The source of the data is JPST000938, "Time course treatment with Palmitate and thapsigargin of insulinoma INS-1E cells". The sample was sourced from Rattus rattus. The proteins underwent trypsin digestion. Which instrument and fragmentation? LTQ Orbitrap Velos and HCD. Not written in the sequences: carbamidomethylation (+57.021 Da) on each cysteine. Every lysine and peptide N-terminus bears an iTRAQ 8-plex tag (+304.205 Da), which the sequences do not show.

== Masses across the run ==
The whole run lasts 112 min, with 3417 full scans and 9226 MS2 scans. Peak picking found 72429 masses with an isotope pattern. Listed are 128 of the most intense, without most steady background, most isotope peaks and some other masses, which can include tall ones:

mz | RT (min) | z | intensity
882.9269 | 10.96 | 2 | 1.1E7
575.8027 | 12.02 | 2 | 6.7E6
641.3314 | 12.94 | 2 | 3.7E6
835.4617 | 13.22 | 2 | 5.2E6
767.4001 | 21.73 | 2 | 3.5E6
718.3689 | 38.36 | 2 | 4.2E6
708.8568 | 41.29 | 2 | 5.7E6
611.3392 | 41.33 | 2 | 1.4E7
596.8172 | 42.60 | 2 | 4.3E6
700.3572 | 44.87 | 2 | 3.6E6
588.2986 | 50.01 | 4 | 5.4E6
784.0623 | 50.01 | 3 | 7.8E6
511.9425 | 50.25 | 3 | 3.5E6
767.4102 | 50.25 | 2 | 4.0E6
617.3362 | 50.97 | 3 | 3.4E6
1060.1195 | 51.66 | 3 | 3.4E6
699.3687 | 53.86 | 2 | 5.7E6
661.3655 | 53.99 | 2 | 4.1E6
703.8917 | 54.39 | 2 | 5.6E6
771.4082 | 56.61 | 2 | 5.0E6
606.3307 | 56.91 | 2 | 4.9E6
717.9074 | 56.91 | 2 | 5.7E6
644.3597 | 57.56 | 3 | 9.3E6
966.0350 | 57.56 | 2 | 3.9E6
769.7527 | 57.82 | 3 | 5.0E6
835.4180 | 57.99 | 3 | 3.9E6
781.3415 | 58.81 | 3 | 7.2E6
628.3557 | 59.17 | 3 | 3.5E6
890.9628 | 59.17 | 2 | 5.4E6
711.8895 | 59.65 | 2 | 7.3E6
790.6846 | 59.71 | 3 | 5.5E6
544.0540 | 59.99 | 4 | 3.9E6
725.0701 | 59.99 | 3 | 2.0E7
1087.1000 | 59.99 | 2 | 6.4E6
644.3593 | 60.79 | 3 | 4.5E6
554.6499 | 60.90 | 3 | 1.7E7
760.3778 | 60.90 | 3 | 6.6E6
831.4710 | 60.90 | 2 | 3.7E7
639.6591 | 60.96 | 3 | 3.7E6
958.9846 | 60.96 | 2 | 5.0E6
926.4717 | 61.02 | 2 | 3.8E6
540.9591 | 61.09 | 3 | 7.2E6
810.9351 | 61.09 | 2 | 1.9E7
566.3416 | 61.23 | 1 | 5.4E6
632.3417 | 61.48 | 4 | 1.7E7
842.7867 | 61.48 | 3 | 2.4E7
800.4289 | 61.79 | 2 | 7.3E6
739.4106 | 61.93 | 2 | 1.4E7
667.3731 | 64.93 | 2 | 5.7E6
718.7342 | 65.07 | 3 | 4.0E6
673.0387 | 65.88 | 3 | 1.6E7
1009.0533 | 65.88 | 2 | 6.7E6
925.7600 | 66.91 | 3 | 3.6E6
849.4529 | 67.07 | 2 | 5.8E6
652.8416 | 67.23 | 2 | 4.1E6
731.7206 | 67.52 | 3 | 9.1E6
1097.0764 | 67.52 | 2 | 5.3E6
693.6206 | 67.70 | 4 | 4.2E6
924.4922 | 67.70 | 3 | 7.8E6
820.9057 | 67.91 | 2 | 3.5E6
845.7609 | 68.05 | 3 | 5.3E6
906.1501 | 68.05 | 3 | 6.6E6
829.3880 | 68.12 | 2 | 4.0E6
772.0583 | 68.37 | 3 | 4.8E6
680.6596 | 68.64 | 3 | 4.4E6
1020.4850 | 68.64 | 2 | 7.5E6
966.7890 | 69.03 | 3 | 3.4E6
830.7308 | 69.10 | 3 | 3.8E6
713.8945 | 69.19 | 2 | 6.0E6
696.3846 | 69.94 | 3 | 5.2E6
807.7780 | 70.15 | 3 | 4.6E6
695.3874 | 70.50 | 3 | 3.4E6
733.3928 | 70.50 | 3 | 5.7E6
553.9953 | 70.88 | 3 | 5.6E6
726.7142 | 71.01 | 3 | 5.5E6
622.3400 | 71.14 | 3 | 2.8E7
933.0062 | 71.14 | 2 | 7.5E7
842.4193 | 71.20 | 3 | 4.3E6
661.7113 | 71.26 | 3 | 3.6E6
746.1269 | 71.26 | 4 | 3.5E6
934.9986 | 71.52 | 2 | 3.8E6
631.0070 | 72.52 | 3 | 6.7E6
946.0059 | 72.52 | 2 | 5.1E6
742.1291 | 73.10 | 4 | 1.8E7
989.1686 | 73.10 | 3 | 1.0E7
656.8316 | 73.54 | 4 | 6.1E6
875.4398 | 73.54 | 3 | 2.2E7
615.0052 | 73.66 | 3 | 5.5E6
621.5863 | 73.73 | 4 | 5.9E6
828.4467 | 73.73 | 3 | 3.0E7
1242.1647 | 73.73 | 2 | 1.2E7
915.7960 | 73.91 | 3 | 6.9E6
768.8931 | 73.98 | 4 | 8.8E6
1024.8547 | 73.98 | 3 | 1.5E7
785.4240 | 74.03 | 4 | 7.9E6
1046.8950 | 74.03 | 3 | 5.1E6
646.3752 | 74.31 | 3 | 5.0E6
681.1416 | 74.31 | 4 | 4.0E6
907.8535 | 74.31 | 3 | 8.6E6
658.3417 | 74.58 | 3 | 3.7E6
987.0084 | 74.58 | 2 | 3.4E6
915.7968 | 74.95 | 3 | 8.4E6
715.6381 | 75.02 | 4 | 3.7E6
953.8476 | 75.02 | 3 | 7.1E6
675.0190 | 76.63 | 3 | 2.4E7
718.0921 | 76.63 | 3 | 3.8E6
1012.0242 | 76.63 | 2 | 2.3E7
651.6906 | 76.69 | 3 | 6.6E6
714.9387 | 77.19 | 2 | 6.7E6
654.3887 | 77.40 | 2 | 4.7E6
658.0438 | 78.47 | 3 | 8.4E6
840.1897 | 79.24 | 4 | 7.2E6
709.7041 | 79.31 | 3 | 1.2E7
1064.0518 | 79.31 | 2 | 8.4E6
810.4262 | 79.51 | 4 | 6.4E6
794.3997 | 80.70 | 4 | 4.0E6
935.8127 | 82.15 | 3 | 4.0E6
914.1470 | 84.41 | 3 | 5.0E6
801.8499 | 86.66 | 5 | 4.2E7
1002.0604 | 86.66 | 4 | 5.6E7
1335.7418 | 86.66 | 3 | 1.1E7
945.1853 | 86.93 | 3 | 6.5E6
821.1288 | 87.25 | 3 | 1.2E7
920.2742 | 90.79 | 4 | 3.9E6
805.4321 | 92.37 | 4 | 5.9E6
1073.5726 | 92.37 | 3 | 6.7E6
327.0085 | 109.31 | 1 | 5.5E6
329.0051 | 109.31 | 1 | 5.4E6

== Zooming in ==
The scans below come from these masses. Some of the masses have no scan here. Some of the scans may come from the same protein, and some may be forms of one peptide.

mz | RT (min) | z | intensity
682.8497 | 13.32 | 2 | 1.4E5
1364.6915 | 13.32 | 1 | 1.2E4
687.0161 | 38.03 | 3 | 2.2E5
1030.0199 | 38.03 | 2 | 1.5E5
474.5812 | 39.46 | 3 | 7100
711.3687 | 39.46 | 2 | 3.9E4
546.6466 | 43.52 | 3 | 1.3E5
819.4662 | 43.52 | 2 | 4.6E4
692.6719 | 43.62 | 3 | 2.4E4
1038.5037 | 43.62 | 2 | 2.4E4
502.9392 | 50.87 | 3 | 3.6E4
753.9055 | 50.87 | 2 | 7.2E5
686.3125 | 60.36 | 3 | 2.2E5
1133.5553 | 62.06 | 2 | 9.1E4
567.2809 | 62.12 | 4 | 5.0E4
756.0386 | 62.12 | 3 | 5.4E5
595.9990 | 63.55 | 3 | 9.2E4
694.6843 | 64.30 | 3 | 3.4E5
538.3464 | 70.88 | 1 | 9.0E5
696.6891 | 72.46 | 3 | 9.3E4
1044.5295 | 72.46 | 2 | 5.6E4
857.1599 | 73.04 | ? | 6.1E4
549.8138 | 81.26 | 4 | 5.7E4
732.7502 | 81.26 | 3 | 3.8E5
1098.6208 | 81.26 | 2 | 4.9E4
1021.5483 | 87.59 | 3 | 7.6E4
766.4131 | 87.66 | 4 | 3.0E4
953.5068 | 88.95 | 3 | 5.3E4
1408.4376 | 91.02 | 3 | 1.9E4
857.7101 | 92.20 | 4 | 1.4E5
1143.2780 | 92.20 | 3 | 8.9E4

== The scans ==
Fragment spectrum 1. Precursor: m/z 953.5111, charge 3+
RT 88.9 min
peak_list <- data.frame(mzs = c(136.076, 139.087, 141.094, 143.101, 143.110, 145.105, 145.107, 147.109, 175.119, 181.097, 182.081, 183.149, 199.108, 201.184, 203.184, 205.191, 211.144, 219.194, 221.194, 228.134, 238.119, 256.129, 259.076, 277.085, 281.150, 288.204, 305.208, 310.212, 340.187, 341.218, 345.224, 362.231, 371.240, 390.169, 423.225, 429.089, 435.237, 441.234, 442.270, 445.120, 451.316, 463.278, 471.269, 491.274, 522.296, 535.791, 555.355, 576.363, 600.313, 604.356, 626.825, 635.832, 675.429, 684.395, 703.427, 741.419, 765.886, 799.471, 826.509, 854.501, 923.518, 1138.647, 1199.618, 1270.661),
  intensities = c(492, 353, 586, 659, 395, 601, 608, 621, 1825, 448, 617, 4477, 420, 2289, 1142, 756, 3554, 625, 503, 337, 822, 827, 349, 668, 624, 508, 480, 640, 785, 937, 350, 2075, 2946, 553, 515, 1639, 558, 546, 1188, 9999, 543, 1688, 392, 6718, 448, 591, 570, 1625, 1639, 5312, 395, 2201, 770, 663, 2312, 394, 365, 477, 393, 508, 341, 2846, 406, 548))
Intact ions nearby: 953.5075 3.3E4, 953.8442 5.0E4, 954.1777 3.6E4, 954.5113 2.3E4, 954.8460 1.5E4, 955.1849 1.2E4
Possible sequences:
1. HLEGLSEEAIM[+15.9949]ELNLPTGIPIVY - 0.95
Peak identities:
- y1, 182.081
- y2, 281.150
- b1, 442.270
- b2, 555.355
- b3, 684.395
- b4, 741.419
- b5, 854.501
- b6++, 471.269
- b7++, 535.791
- b8, 1199.618
- b8++, 600.313
- b9, 1270.661
- b9++, 635.832
- b11++, 765.886
- b6-H2O, 923.518
- b9-H2O++, 626.825
- a5, 826.509
- int PTG-H2O, 238.119
- int PTG, 256.129
- int PIV, 310.212
- int LNL, 341.218
- int IM[+15.9949]E, 390.169
- imm. Y, 136.076
- whole tag, 305.208

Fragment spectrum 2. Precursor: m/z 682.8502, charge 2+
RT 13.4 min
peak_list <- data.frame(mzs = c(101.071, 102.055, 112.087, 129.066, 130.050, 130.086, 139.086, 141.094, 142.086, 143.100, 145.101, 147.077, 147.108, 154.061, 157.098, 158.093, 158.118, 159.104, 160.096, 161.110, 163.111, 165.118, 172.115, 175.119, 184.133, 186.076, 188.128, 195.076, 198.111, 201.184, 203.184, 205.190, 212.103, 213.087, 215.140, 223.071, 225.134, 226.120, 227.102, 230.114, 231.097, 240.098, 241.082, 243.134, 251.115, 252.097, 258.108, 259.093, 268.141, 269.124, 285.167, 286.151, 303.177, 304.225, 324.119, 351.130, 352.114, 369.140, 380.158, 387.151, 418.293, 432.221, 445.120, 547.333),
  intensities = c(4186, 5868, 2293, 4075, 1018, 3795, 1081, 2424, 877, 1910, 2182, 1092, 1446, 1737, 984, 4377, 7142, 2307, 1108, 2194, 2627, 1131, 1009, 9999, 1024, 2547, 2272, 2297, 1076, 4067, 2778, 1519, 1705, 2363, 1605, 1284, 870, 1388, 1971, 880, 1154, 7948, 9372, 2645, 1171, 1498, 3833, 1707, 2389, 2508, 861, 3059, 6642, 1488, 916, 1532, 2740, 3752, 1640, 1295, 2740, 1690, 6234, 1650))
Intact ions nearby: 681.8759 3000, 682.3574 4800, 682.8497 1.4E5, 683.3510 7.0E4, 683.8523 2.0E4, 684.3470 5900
Possible sequences:
1. IEEQEEQR - 0.99
Peak identities:
- y1, 175.119
- y2, 303.177
- y3, 432.221
- b1, 418.293
- b2, 547.333
- y1-NH3, 158.093
- y2-H2O, 285.167
- y2-NH3, 286.151
- imm. Q, 101.071
- imm. E, 102.055
- imm. R-NH3, 112.087

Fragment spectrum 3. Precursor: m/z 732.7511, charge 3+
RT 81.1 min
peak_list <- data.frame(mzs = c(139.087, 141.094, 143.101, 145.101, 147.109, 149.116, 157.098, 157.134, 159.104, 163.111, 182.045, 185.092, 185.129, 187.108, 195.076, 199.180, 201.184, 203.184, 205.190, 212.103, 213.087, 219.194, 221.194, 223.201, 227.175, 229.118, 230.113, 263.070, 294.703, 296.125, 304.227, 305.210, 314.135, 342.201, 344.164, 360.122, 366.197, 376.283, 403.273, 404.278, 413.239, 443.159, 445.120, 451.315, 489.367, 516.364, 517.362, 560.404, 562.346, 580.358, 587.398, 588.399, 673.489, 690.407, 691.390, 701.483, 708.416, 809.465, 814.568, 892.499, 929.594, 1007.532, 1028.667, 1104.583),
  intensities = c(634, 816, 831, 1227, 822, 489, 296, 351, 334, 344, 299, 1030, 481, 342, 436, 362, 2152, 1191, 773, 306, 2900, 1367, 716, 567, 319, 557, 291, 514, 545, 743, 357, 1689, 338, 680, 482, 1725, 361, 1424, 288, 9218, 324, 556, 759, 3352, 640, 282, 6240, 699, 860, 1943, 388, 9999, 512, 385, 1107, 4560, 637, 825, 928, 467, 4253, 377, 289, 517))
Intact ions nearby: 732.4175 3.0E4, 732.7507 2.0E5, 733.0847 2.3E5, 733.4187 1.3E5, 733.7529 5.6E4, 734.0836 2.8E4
Possible sequences:
1. VLALLDVPDM[+15.9949]TQEK - 0.99
Peak identities:
- y1, 451.315
- y2, 580.358
- y3, 708.416
- y4, 809.465
- b1, 404.278
- b2, 517.362
- b3, 588.399
- b4, 701.483
- b5, 814.568
- b6, 929.594
- b7, 1028.667
- y2-H2O, 562.346
- y3-H2O, 690.407
- y3-NH3, 691.390
- y5-CH4SO, 892.499
- y6-CH4SO, 1007.532
- y7-CH4SO, 1104.583
- a1, 376.283
- a2, 489.367
- a3, 560.404
- a4, 673.489
- int LA-CO, 157.134
- int PD-CO, 185.092
- int LA, 185.129
- int LL-CO, 199.180
- int TQ-H2O, 212.103
- int PD, 213.087
- int LL, 227.175
- int LD, 229.118
- int TQ, 230.113
- int DM[+15.9949], 263.070
- int LLD, 342.201
- int PDM[+15.9949], 360.122
- int ALLD, 413.239
- whole tag, 305.210

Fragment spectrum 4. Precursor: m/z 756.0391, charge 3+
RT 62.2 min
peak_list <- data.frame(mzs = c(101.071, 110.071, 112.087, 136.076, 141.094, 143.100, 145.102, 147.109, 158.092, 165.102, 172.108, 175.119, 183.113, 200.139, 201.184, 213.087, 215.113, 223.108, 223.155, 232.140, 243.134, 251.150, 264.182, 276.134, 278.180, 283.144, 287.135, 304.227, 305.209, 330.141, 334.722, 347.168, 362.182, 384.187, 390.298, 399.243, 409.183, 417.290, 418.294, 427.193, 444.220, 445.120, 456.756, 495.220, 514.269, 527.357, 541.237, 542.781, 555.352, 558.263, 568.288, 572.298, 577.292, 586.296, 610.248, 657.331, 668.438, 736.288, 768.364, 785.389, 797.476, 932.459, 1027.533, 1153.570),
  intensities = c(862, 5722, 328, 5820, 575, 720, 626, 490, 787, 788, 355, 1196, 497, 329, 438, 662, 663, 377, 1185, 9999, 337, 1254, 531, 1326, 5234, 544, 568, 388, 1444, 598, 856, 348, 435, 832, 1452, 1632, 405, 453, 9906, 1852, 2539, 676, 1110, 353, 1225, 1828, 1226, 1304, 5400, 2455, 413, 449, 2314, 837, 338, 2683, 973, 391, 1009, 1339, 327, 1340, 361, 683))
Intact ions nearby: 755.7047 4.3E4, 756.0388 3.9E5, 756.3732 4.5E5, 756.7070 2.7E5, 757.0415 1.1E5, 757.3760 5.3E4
Possible sequences:
1. IHIEDDGSYFQVNPDGR - 0.99
Peak identities:
- y1, 175.119
- y2, 232.140
- y3, 347.168
- y4, 444.220
- y5, 558.263
- y6, 657.331
- y7, 785.389
- y8, 932.459
- b1, 418.294
- b2, 555.352
- b2++, 278.180
- b3, 668.438
- b3++, 334.722
- b4, 797.476
- b4++, 399.243
- b5++, 456.756
- b6, 1027.533
- b6++, 514.269
- b7++, 542.781
- b8++, 586.296
- y1-NH3, 158.092
- y2-NH3, 215.113
- y3-NH3, 330.141
- y4-NH3, 427.193
- y5-NH3, 541.237
- y7-NH3, 768.364
- y7-H2O++, 384.187
- b8-H2O, 1153.570
- b8-H2O++, 577.292
- a1, 390.298
- a2, 527.357
- int PD, 213.087
- int HI-CO, 223.155
- int IE, 243.134
- int HI, 251.150
- int FQ, 276.134
- int HIED, 495.220
- imm. Q, 101.071
- imm. H, 110.071
- imm. R-NH3, 112.087
- imm. Y, 136.076
- whole tag, 305.209

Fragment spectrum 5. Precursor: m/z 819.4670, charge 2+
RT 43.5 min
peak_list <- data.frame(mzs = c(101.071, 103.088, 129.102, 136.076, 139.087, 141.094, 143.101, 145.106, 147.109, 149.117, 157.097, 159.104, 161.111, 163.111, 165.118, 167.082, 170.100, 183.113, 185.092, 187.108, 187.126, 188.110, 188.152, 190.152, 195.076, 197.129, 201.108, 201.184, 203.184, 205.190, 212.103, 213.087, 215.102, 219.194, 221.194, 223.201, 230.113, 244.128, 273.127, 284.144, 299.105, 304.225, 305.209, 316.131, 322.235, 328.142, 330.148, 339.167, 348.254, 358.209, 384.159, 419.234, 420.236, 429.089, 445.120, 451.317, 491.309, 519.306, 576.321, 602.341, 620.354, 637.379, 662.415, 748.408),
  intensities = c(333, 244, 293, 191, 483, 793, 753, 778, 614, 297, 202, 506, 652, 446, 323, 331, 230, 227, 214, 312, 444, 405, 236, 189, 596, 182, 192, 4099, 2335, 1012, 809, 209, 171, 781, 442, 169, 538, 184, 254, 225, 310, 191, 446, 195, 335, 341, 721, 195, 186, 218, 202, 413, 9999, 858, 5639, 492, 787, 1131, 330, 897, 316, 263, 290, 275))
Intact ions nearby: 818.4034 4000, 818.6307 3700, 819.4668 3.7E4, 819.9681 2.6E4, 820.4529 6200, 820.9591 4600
Possible sequences:
1. DVTQLDPNK - 0.99
Peak identities:
- y1, 451.317
- y3, 662.415
- b1, 420.236
- b2, 519.306
- b3, 620.354
- b4, 748.408
- b3-H2O, 602.341
- a2, 491.309
- imm. Q, 101.071
- whole tag, 305.209

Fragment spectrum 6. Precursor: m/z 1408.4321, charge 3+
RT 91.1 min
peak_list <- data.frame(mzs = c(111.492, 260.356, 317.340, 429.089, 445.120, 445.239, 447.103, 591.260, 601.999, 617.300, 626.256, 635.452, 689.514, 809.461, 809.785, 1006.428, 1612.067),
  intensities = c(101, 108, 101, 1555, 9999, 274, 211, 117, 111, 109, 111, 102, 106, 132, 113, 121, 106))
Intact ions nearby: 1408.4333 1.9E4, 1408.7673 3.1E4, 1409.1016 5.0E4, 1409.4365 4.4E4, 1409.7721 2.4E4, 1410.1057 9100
Possible sequences: no confident match

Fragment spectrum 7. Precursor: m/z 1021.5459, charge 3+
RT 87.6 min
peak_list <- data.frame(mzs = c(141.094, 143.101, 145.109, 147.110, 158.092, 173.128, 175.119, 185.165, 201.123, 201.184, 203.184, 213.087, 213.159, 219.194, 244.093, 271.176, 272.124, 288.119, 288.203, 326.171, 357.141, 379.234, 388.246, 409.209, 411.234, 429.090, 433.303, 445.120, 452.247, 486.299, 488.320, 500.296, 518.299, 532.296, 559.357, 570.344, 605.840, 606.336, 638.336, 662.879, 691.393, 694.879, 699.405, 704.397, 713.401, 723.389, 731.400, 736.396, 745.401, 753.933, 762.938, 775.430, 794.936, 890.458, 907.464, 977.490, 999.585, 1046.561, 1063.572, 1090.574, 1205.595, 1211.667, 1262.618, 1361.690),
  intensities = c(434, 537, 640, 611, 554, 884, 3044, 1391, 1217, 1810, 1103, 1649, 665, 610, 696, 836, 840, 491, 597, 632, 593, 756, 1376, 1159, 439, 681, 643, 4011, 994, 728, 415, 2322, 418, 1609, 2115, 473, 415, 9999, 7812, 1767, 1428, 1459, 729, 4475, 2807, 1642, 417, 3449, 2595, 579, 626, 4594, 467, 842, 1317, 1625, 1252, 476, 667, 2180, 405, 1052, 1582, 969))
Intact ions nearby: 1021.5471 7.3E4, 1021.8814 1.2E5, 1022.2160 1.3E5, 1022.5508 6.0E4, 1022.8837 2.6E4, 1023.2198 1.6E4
Possible sequences:
1. M[+15.9949]VNRLEPDITVIVGDLSDSEASILR - 0.99
Peak identities:
- y1, 175.119
- y2, 288.203
- y4, 488.320
- y5, 559.357
- y7, 775.430
- y8, 890.458
- y9, 977.490
- y10, 1090.574
- y11, 1205.595
- y12, 1262.618
- y13, 1361.690
- b1, 452.247
- b4++, 411.234
- b6++, 532.296
- b8++, 638.336
- b9++, 694.879
- b10++, 745.401
- b11++, 794.936
- y1-NH3, 158.092
- y2-NH3, 271.176
- b6-CH4SO, 999.585
- b6-NH3, 1046.561
- b8-CH4SO, 1211.667
- b10-H2O++, 736.396
- int TV-CO, 173.128
- int VI-CO, 185.165
- int TV, 201.123
- int PD, 213.087
- int VI, 213.159
- int VGD, 272.124
- int SEA, 288.119
- int PDI, 326.171

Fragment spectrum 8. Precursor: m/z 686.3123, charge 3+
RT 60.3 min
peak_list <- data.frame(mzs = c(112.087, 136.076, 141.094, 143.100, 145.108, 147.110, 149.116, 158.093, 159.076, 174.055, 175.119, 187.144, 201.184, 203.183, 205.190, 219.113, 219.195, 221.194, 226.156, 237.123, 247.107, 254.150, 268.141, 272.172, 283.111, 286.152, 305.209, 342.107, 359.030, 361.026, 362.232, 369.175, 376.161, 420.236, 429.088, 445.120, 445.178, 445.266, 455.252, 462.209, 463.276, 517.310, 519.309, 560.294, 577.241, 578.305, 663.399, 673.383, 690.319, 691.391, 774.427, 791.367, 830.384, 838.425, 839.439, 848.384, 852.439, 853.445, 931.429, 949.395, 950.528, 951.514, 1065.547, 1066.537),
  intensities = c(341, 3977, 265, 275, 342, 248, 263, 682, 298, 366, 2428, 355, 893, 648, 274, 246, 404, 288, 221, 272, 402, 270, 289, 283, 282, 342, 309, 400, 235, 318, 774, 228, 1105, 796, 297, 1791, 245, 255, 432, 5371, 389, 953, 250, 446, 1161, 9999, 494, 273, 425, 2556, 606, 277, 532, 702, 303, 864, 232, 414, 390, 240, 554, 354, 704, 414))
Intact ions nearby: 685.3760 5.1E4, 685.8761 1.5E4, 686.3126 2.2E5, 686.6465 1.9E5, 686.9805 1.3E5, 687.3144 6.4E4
Possible sequences: no confident match

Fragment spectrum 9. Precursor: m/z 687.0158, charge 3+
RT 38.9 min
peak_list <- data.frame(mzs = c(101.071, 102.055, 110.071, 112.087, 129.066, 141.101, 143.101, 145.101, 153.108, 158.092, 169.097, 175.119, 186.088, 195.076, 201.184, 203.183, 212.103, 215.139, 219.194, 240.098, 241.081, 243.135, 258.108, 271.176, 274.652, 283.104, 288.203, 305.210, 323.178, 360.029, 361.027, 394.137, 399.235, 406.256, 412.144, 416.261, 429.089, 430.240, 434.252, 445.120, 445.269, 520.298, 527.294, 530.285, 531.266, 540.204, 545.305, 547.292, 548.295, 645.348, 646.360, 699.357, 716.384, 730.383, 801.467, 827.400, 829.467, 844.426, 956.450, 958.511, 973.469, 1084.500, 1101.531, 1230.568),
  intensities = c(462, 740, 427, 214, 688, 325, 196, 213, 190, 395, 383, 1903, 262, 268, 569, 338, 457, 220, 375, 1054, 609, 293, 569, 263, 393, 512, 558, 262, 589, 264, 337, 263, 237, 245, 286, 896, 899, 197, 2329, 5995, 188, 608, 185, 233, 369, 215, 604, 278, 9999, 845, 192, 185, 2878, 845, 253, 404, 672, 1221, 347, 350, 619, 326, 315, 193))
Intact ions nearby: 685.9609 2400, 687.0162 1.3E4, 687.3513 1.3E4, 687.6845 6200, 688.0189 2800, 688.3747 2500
Possible sequences:
1. ENPALEQENGQEQLR - 0.99
Peak identities:
- y1, 175.119
- y2, 288.203
- y3, 416.261
- y4, 545.305
- y6, 730.383
- y7, 844.426
- y8, 973.469
- y9, 1101.531
- y10, 1230.568
- b1, 434.252
- b2, 548.295
- b3, 645.348
- b4, 716.384
- b5, 829.467
- b6, 958.511
- y1-NH3, 158.092
- y2-NH3, 271.176
- y3-NH3, 399.235
- y4-H2O, 527.294
- y7-NH3, 827.400
- y8-NH3, 956.450
- y9-NH3, 1084.500
- b2-H2O, 530.285
- b2-NH3, 531.266
- b4-NH3, 699.357
- a1, 406.256
- a2, 520.298
- a5, 801.467
- int PA-CO, 141.101
- int PA, 169.097
- int GQ, 186.088
- int NP, 212.103
- int LE-CO, 215.139
- int EQ-H2O, 240.098
- int LE, 243.135
- int EQ, 258.108
- imm. Q, 101.071
- imm. E, 102.055
- imm. R-NH3, 112.087
- whole tag, 305.210
- b3 isotope, 646.360

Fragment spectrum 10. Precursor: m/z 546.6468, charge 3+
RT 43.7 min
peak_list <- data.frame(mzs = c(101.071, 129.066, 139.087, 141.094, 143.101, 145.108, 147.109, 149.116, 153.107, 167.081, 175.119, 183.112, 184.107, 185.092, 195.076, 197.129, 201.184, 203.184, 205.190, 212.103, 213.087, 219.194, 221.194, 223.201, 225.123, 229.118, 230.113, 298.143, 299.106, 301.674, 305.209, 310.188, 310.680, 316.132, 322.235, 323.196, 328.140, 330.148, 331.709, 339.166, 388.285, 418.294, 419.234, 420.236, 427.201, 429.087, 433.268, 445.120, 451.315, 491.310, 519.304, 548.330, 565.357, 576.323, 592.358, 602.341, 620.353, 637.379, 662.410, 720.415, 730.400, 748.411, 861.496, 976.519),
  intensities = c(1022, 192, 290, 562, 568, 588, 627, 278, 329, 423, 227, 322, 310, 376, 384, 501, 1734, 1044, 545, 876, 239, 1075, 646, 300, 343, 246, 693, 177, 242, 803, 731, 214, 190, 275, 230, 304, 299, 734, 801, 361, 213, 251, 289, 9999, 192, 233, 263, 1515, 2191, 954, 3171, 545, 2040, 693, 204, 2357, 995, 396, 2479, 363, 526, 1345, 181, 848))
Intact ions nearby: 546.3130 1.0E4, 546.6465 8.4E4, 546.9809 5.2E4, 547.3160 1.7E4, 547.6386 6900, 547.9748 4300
Same neutral mass as scan 5, at another charge and at about the same time. Recurring here: scan 5's b1, b2, b3, b4, y1 and y3.
Possible sequences:
1. DVTQLDPNK - 0.99
Peak identities:
- y1, 451.315
- y2, 565.357
- y3, 662.410
- y3++, 331.709
- b1, 420.236
- b2, 519.304
- b3, 620.353
- b4, 748.411
- b5, 861.496
- b6, 976.519
- y2-NH3, 548.330
- y3-NH3++, 323.196
- b3-H2O, 602.341
- b4-H2O, 730.400
- a2, 491.310
- a3, 592.358
- a4, 720.415
- int PN-CO, 184.107
- int DP-CO, 185.092
- int PN, 212.103
- int DP, 213.087
- int LD, 229.118
- int TQ, 230.113
- imm. Q, 101.071
- whole tag, 305.209

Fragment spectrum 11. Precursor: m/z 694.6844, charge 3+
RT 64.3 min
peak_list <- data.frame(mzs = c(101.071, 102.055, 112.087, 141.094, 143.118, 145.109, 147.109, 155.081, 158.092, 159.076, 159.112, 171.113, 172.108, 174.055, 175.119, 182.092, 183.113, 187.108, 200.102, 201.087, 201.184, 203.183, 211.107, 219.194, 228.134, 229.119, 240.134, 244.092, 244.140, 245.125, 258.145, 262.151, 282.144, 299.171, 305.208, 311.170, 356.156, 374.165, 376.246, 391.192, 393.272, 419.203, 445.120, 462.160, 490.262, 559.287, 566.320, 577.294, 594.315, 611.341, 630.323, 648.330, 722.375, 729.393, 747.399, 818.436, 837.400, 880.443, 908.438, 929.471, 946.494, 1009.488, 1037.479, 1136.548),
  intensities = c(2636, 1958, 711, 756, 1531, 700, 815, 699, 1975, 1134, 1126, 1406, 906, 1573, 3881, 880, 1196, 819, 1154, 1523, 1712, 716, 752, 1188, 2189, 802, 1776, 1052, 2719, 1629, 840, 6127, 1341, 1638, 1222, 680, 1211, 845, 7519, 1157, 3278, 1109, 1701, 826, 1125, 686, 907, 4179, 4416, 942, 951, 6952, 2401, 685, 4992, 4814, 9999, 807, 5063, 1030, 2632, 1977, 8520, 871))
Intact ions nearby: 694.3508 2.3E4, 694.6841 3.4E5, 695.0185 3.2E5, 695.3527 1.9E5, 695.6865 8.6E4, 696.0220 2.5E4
Possible sequences:
1. AW[+31.9898]QDAEVQAVASVESR - 0.90
Peak identities:
- y1, 175.119
- y2, 262.151
- y3, 391.192
- y4, 490.262
- y5, 577.294
- y6, 648.330
- y7, 747.399
- y8, 818.436
- y9, 946.494
- b1, 376.246
- b2, 594.315
- b3, 722.375
- b4, 837.400
- b5, 908.438
- b6, 1037.479
- b7, 1136.548
- y1-NH3, 158.092
- y2-H2O, 244.140
- y2-NH3, 245.125
- y3-NH3, 374.165
- y5-H2O, 559.287
- y6-H2O, 630.323
- y7-H2O, 729.393
- y9-NH3, 929.471
- a2, 566.320
- a5, 880.443
- a6, 1009.488
- int AV-CO, 143.118
- int AS, 159.076
- int SV-CO, 159.112
- int AV, 171.113
- int QA-CO, 172.108
- int SV, 187.108
- int QA, 200.102
- int AE, 201.087
- int EV-H2O, 211.107
- int VQ, 228.134
- int EV, 229.119
- int VAS-H2O, 240.134
- int QD, 244.092
- int VAS, 258.145
- int VQA, 299.171
- int W[+31.9898]QD, 462.160
- imm. Q, 101.071
- imm. E, 102.055
- imm. R-NH3, 112.087
- whole tag, 305.208

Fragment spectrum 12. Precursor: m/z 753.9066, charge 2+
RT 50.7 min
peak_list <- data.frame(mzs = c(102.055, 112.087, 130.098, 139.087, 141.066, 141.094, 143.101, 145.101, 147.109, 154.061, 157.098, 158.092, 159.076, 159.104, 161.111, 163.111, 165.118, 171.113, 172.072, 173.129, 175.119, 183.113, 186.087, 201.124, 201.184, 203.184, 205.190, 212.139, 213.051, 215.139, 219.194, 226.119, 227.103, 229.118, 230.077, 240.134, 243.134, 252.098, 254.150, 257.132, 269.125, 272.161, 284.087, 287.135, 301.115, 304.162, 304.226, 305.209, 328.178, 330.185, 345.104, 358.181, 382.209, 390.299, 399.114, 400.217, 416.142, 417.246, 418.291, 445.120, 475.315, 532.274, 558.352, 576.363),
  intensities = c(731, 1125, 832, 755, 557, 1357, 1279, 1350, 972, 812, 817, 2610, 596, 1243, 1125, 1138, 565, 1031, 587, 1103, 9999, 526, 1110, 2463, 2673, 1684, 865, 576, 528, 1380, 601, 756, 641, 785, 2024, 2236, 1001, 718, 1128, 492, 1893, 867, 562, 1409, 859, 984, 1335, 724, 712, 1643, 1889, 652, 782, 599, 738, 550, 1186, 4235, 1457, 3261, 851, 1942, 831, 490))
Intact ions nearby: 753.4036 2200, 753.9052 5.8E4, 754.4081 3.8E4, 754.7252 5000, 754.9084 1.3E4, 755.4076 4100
Possible sequences:
1. IGTVANDDLER - 0.99
Peak identities:
- y1, 175.119
- y2, 304.162
- y3, 417.246
- y4, 532.274
- b2, 475.315
- b3, 576.363
- y1-NH3, 158.092
- y2-NH3, 287.135
- y3-NH3, 400.217
- b3-H2O, 558.352
- a1, 390.299
- int TVA-H2O, 254.150
- int TVA, 272.161
- int AND, 301.115
- int NDD, 345.104
- int ANDD, 416.142
- imm. E, 102.055
- imm. R-NH3, 112.087
- whole tag, 305.209

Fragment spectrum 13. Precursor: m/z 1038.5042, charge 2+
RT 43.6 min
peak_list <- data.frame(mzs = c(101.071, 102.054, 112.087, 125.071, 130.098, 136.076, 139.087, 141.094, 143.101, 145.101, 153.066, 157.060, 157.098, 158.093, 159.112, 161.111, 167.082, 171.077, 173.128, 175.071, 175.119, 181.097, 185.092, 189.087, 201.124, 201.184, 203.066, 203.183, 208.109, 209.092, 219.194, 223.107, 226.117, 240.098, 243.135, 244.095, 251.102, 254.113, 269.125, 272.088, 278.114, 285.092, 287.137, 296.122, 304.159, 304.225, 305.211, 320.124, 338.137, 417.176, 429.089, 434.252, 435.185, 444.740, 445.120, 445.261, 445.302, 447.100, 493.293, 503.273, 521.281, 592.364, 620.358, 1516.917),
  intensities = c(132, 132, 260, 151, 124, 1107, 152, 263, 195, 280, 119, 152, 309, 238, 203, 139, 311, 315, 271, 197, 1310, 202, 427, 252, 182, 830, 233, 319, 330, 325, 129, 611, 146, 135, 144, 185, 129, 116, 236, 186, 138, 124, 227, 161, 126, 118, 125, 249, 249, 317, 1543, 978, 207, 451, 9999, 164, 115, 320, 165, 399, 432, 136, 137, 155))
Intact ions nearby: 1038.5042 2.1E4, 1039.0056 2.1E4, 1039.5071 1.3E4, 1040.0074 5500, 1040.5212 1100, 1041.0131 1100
Possible sequences:
1. ESVSTSSDQPSYSLER - 0.90
Peak identities:
- y1, 175.119
- y2, 304.159
- b1, 434.252
- b2, 521.281
- b3, 620.358
- y1-NH3, 158.093
- y2-NH3, 287.137
- b2-H2O, 503.273
- a2, 493.293
- a3, 592.364
- imm. Q, 101.071
- imm. E, 102.054
- imm. R-NH3, 112.087
- imm. Y, 136.076
- whole tag, 305.211

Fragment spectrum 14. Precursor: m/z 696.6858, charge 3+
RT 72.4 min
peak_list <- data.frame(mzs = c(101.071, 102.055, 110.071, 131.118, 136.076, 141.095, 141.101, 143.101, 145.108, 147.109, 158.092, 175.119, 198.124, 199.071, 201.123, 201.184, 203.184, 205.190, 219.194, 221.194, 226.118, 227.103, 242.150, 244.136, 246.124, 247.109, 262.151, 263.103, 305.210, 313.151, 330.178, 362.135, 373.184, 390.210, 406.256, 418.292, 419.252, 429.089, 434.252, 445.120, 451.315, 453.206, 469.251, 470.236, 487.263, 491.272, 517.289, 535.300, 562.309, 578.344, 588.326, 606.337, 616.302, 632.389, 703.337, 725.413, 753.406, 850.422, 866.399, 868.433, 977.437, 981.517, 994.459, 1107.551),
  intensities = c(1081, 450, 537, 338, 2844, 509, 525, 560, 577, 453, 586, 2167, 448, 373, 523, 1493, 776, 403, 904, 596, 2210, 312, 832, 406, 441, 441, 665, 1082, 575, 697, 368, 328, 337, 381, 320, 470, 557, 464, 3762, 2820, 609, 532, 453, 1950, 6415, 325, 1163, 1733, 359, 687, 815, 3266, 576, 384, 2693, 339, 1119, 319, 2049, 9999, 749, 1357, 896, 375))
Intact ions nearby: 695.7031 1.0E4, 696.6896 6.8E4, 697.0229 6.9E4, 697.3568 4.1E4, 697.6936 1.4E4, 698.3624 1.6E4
Possible sequences:
1. ETAFDILQYSEPQSR - 0.99
Peak identities:
- y1, 175.119
- y2, 262.151
- y3, 390.210
- y4, 487.263
- y4++, 244.136
- y5, 616.302
- y6, 703.337
- y7, 866.399
- y8, 994.459
- y9, 1107.551
- b1, 434.252
- b2, 535.300
- b3, 606.337
- b4, 753.406
- b5, 868.433
- b6, 981.517
- y1-NH3, 158.092
- y3-NH3, 373.184
- y4-H2O, 469.251
- y4-NH3, 470.236
- y8-NH3, 977.437
- b2-H2O, 517.289
- b3-H2O, 588.326
- b5-H2O, 850.422
- a1, 406.256
- a3, 578.344
- a4, 725.413
- int PQ-CO, 198.124
- int PQ, 226.118
- int EP, 227.103
- int LQ, 242.150
- int FD, 263.103
- int PQS, 313.151
- imm. Q, 101.071
- imm. E, 102.055
- imm. Y, 136.076
- whole tag, 305.210

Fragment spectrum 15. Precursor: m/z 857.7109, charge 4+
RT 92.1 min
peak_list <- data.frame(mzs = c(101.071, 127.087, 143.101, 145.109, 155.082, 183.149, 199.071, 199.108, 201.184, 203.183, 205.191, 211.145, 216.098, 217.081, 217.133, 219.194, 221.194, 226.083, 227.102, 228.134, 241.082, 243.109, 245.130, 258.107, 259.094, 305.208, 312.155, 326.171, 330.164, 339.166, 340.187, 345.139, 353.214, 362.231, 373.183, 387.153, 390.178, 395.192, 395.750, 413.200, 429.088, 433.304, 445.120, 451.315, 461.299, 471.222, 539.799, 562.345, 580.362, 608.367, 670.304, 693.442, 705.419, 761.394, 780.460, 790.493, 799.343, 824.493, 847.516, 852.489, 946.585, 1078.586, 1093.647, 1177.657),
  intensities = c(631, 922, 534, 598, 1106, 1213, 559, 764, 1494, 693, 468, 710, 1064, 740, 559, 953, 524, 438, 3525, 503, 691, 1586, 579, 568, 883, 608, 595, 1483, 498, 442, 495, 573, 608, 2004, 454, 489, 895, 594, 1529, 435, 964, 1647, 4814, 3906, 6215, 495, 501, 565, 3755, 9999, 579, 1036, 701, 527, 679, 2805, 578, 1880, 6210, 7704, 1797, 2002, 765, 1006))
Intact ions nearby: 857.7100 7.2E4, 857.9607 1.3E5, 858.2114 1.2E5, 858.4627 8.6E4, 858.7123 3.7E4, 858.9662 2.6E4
Possible sequences:
1. GVFPFPEVSQEELSEINQFVGPLEK - 0.99
Peak identities:
- y1, 451.315
- y2, 580.362
- y3, 693.442
- y4, 790.493
- y4++, 395.750
- y5, 847.516
- y6, 946.585
- y7, 1093.647
- b1, 362.231
- b2, 461.299
- b3, 608.367
- b4, 705.419
- b5, 852.489
- b7, 1078.586
- b8, 1177.657
- y2-H2O, 562.345
- a2, 433.304
- a5, 824.493
- int GP-CO, 127.087
- int GP, 155.082
- int PL-CO, 183.149
- int SE-H2O, 199.071
- int PE-CO, 199.108
- int PL, 211.145
- int SQ, 216.098
- int SE, 217.081
- int FP-CO, 217.133
- int PE, 227.102
- int IN, 228.134
- int EE-H2O, 241.082
- int NQ, 243.109
- int FP, 245.130
- int QE, 258.107
- int EE, 259.094
- int ELS-H2O, 312.155
- int PEV, 326.171
- int ELS, 330.164
- int PLE, 340.187
- int SQE, 345.139
- int QEE, 387.153
- int NQF, 390.178
- int PEVS, 413.200
- int PFPE, 471.222
- int PEVSQE, 670.304
- imm. Q, 101.071
- whole tag, 305.208

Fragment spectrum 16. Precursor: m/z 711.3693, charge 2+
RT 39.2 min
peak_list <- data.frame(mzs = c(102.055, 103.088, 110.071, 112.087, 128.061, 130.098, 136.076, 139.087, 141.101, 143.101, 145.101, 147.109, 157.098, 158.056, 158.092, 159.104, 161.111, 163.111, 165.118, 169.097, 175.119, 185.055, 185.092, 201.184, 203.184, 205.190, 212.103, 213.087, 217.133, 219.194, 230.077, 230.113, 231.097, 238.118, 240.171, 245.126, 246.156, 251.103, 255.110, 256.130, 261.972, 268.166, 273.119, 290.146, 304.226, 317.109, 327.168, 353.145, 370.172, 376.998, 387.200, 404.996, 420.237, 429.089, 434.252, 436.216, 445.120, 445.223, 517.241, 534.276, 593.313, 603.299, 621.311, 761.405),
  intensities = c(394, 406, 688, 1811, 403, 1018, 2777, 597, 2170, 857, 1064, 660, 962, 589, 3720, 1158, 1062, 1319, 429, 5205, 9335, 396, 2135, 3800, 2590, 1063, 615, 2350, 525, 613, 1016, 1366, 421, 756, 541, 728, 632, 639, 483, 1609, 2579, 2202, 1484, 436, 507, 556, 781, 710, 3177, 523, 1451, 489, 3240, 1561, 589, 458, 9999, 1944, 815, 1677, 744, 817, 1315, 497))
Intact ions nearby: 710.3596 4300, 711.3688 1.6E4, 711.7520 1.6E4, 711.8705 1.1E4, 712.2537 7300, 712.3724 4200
Possible sequences:
1. DNSPAVFPDR - 0.99
Peak identities:
- y1, 175.119
- y2, 290.146
- y3, 387.200
- b1, 420.237
- b2, 534.276
- b3, 621.311
- y1-NH3, 158.092
- y2-NH3, 273.119
- y3-NH3, 370.172
- y8-NH3++, 436.216
- b2-NH3, 517.241
- b3-H2O, 603.299
- a3, 593.313
- int SPA-H2O, 238.118
- int SPA, 256.130
- int PAV, 268.166
- imm. R-NH3, 112.087

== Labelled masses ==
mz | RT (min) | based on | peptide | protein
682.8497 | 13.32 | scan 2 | IEEQEEQR | Eif4g3
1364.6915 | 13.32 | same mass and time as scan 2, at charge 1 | IEEQEEQR | Eif4g3
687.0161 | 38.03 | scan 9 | ENPALEQENGQEQLR | Gprin3
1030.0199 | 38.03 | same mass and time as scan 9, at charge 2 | ENPALEQENGQEQLR | Gprin3
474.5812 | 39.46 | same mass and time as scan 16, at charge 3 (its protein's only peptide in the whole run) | DNSPAVFPDR | Ctdp1 (rests on one peptide)
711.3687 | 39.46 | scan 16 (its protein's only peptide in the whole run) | DNSPAVFPDR | Ctdp1 (rests on one peptide)
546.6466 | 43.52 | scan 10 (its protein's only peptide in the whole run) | DVTQLDPNK | Faf1 (rests on one peptide)
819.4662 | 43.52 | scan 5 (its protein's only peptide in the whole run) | DVTQLDPNK | Faf1 (rests on one peptide)
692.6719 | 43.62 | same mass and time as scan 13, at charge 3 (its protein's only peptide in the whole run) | ESVSTSSDQPSYSLER | Pard3 (rests on one peptide)
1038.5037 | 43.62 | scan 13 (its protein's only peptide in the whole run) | ESVSTSSDQPSYSLER | Pard3 (rests on one peptide)
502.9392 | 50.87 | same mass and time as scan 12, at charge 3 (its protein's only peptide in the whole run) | IGTVANDDLER | Nbas (rests on one peptide)
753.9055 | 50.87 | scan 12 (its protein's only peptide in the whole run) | IGTVANDDLER | Nbas (rests on one peptide)
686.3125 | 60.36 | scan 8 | unknown | -
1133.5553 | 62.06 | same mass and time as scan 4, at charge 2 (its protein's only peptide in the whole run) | IHIEDDGSYFQVNPDGR | Ciao3 (rests on one peptide)
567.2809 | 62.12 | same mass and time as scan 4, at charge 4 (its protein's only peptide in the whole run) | IHIEDDGSYFQVNPDGR | Ciao3 (rests on one peptide)
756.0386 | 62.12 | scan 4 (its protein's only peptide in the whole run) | IHIEDDGSYFQVNPDGR | Ciao3 (rests on one peptide)
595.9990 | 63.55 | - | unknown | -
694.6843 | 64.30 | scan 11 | AW[+31.9898]QDAEVQAVASVESR | Gprin3
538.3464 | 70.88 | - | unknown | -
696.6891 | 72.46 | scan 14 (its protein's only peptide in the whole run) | ETAFDILQYSEPQSR | St3gal5 (rests on one peptide)
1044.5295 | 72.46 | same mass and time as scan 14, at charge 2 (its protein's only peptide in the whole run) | ETAFDILQYSEPQSR | St3gal5 (rests on one peptide)
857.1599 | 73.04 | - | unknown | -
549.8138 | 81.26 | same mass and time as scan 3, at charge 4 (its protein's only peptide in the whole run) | VLALLDVPDM[+15.9949]TQEK | Bpnt2 (rests on one peptide)
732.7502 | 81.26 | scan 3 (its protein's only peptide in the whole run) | VLALLDVPDM[+15.9949]TQEK | Bpnt2 (rests on one peptide)
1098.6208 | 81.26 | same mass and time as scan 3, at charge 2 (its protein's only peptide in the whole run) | VLALLDVPDM[+15.9949]TQEK | Bpnt2 (rests on one peptide)
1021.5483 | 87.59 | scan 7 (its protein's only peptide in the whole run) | M[+15.9949]VNRLEPDITVIVGDLSDSEASILR | Tmppe (rests on one peptide)
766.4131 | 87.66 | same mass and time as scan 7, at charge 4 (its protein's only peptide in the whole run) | M[+15.9949]VNRLEPDITVIVGDLSDSEASILR | Tmppe (rests on one peptide)
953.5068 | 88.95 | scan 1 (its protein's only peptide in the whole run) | HLEGLSEEAIM[+15.9949]ELNLPTGIPIVY | Pgam1 (rests on one peptide)
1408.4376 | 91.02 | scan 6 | unknown | -
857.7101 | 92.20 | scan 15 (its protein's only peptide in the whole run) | GVFPFPEVSQEELSEINQFVGPLEK | Acad9 (rests on one peptide)
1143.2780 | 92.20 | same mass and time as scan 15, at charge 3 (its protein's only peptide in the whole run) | GVFPFPEVSQEELSEINQFVGPLEK | Acad9 (rests on one peptide)

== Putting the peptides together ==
- Scans 9 and 11: 2 peptides of GPRIN family member 3 (Gprin3, A0ABK0LZG4, Rattus norvegicus). These scans cover residues 361-376 and 391-405 of its 812 residues.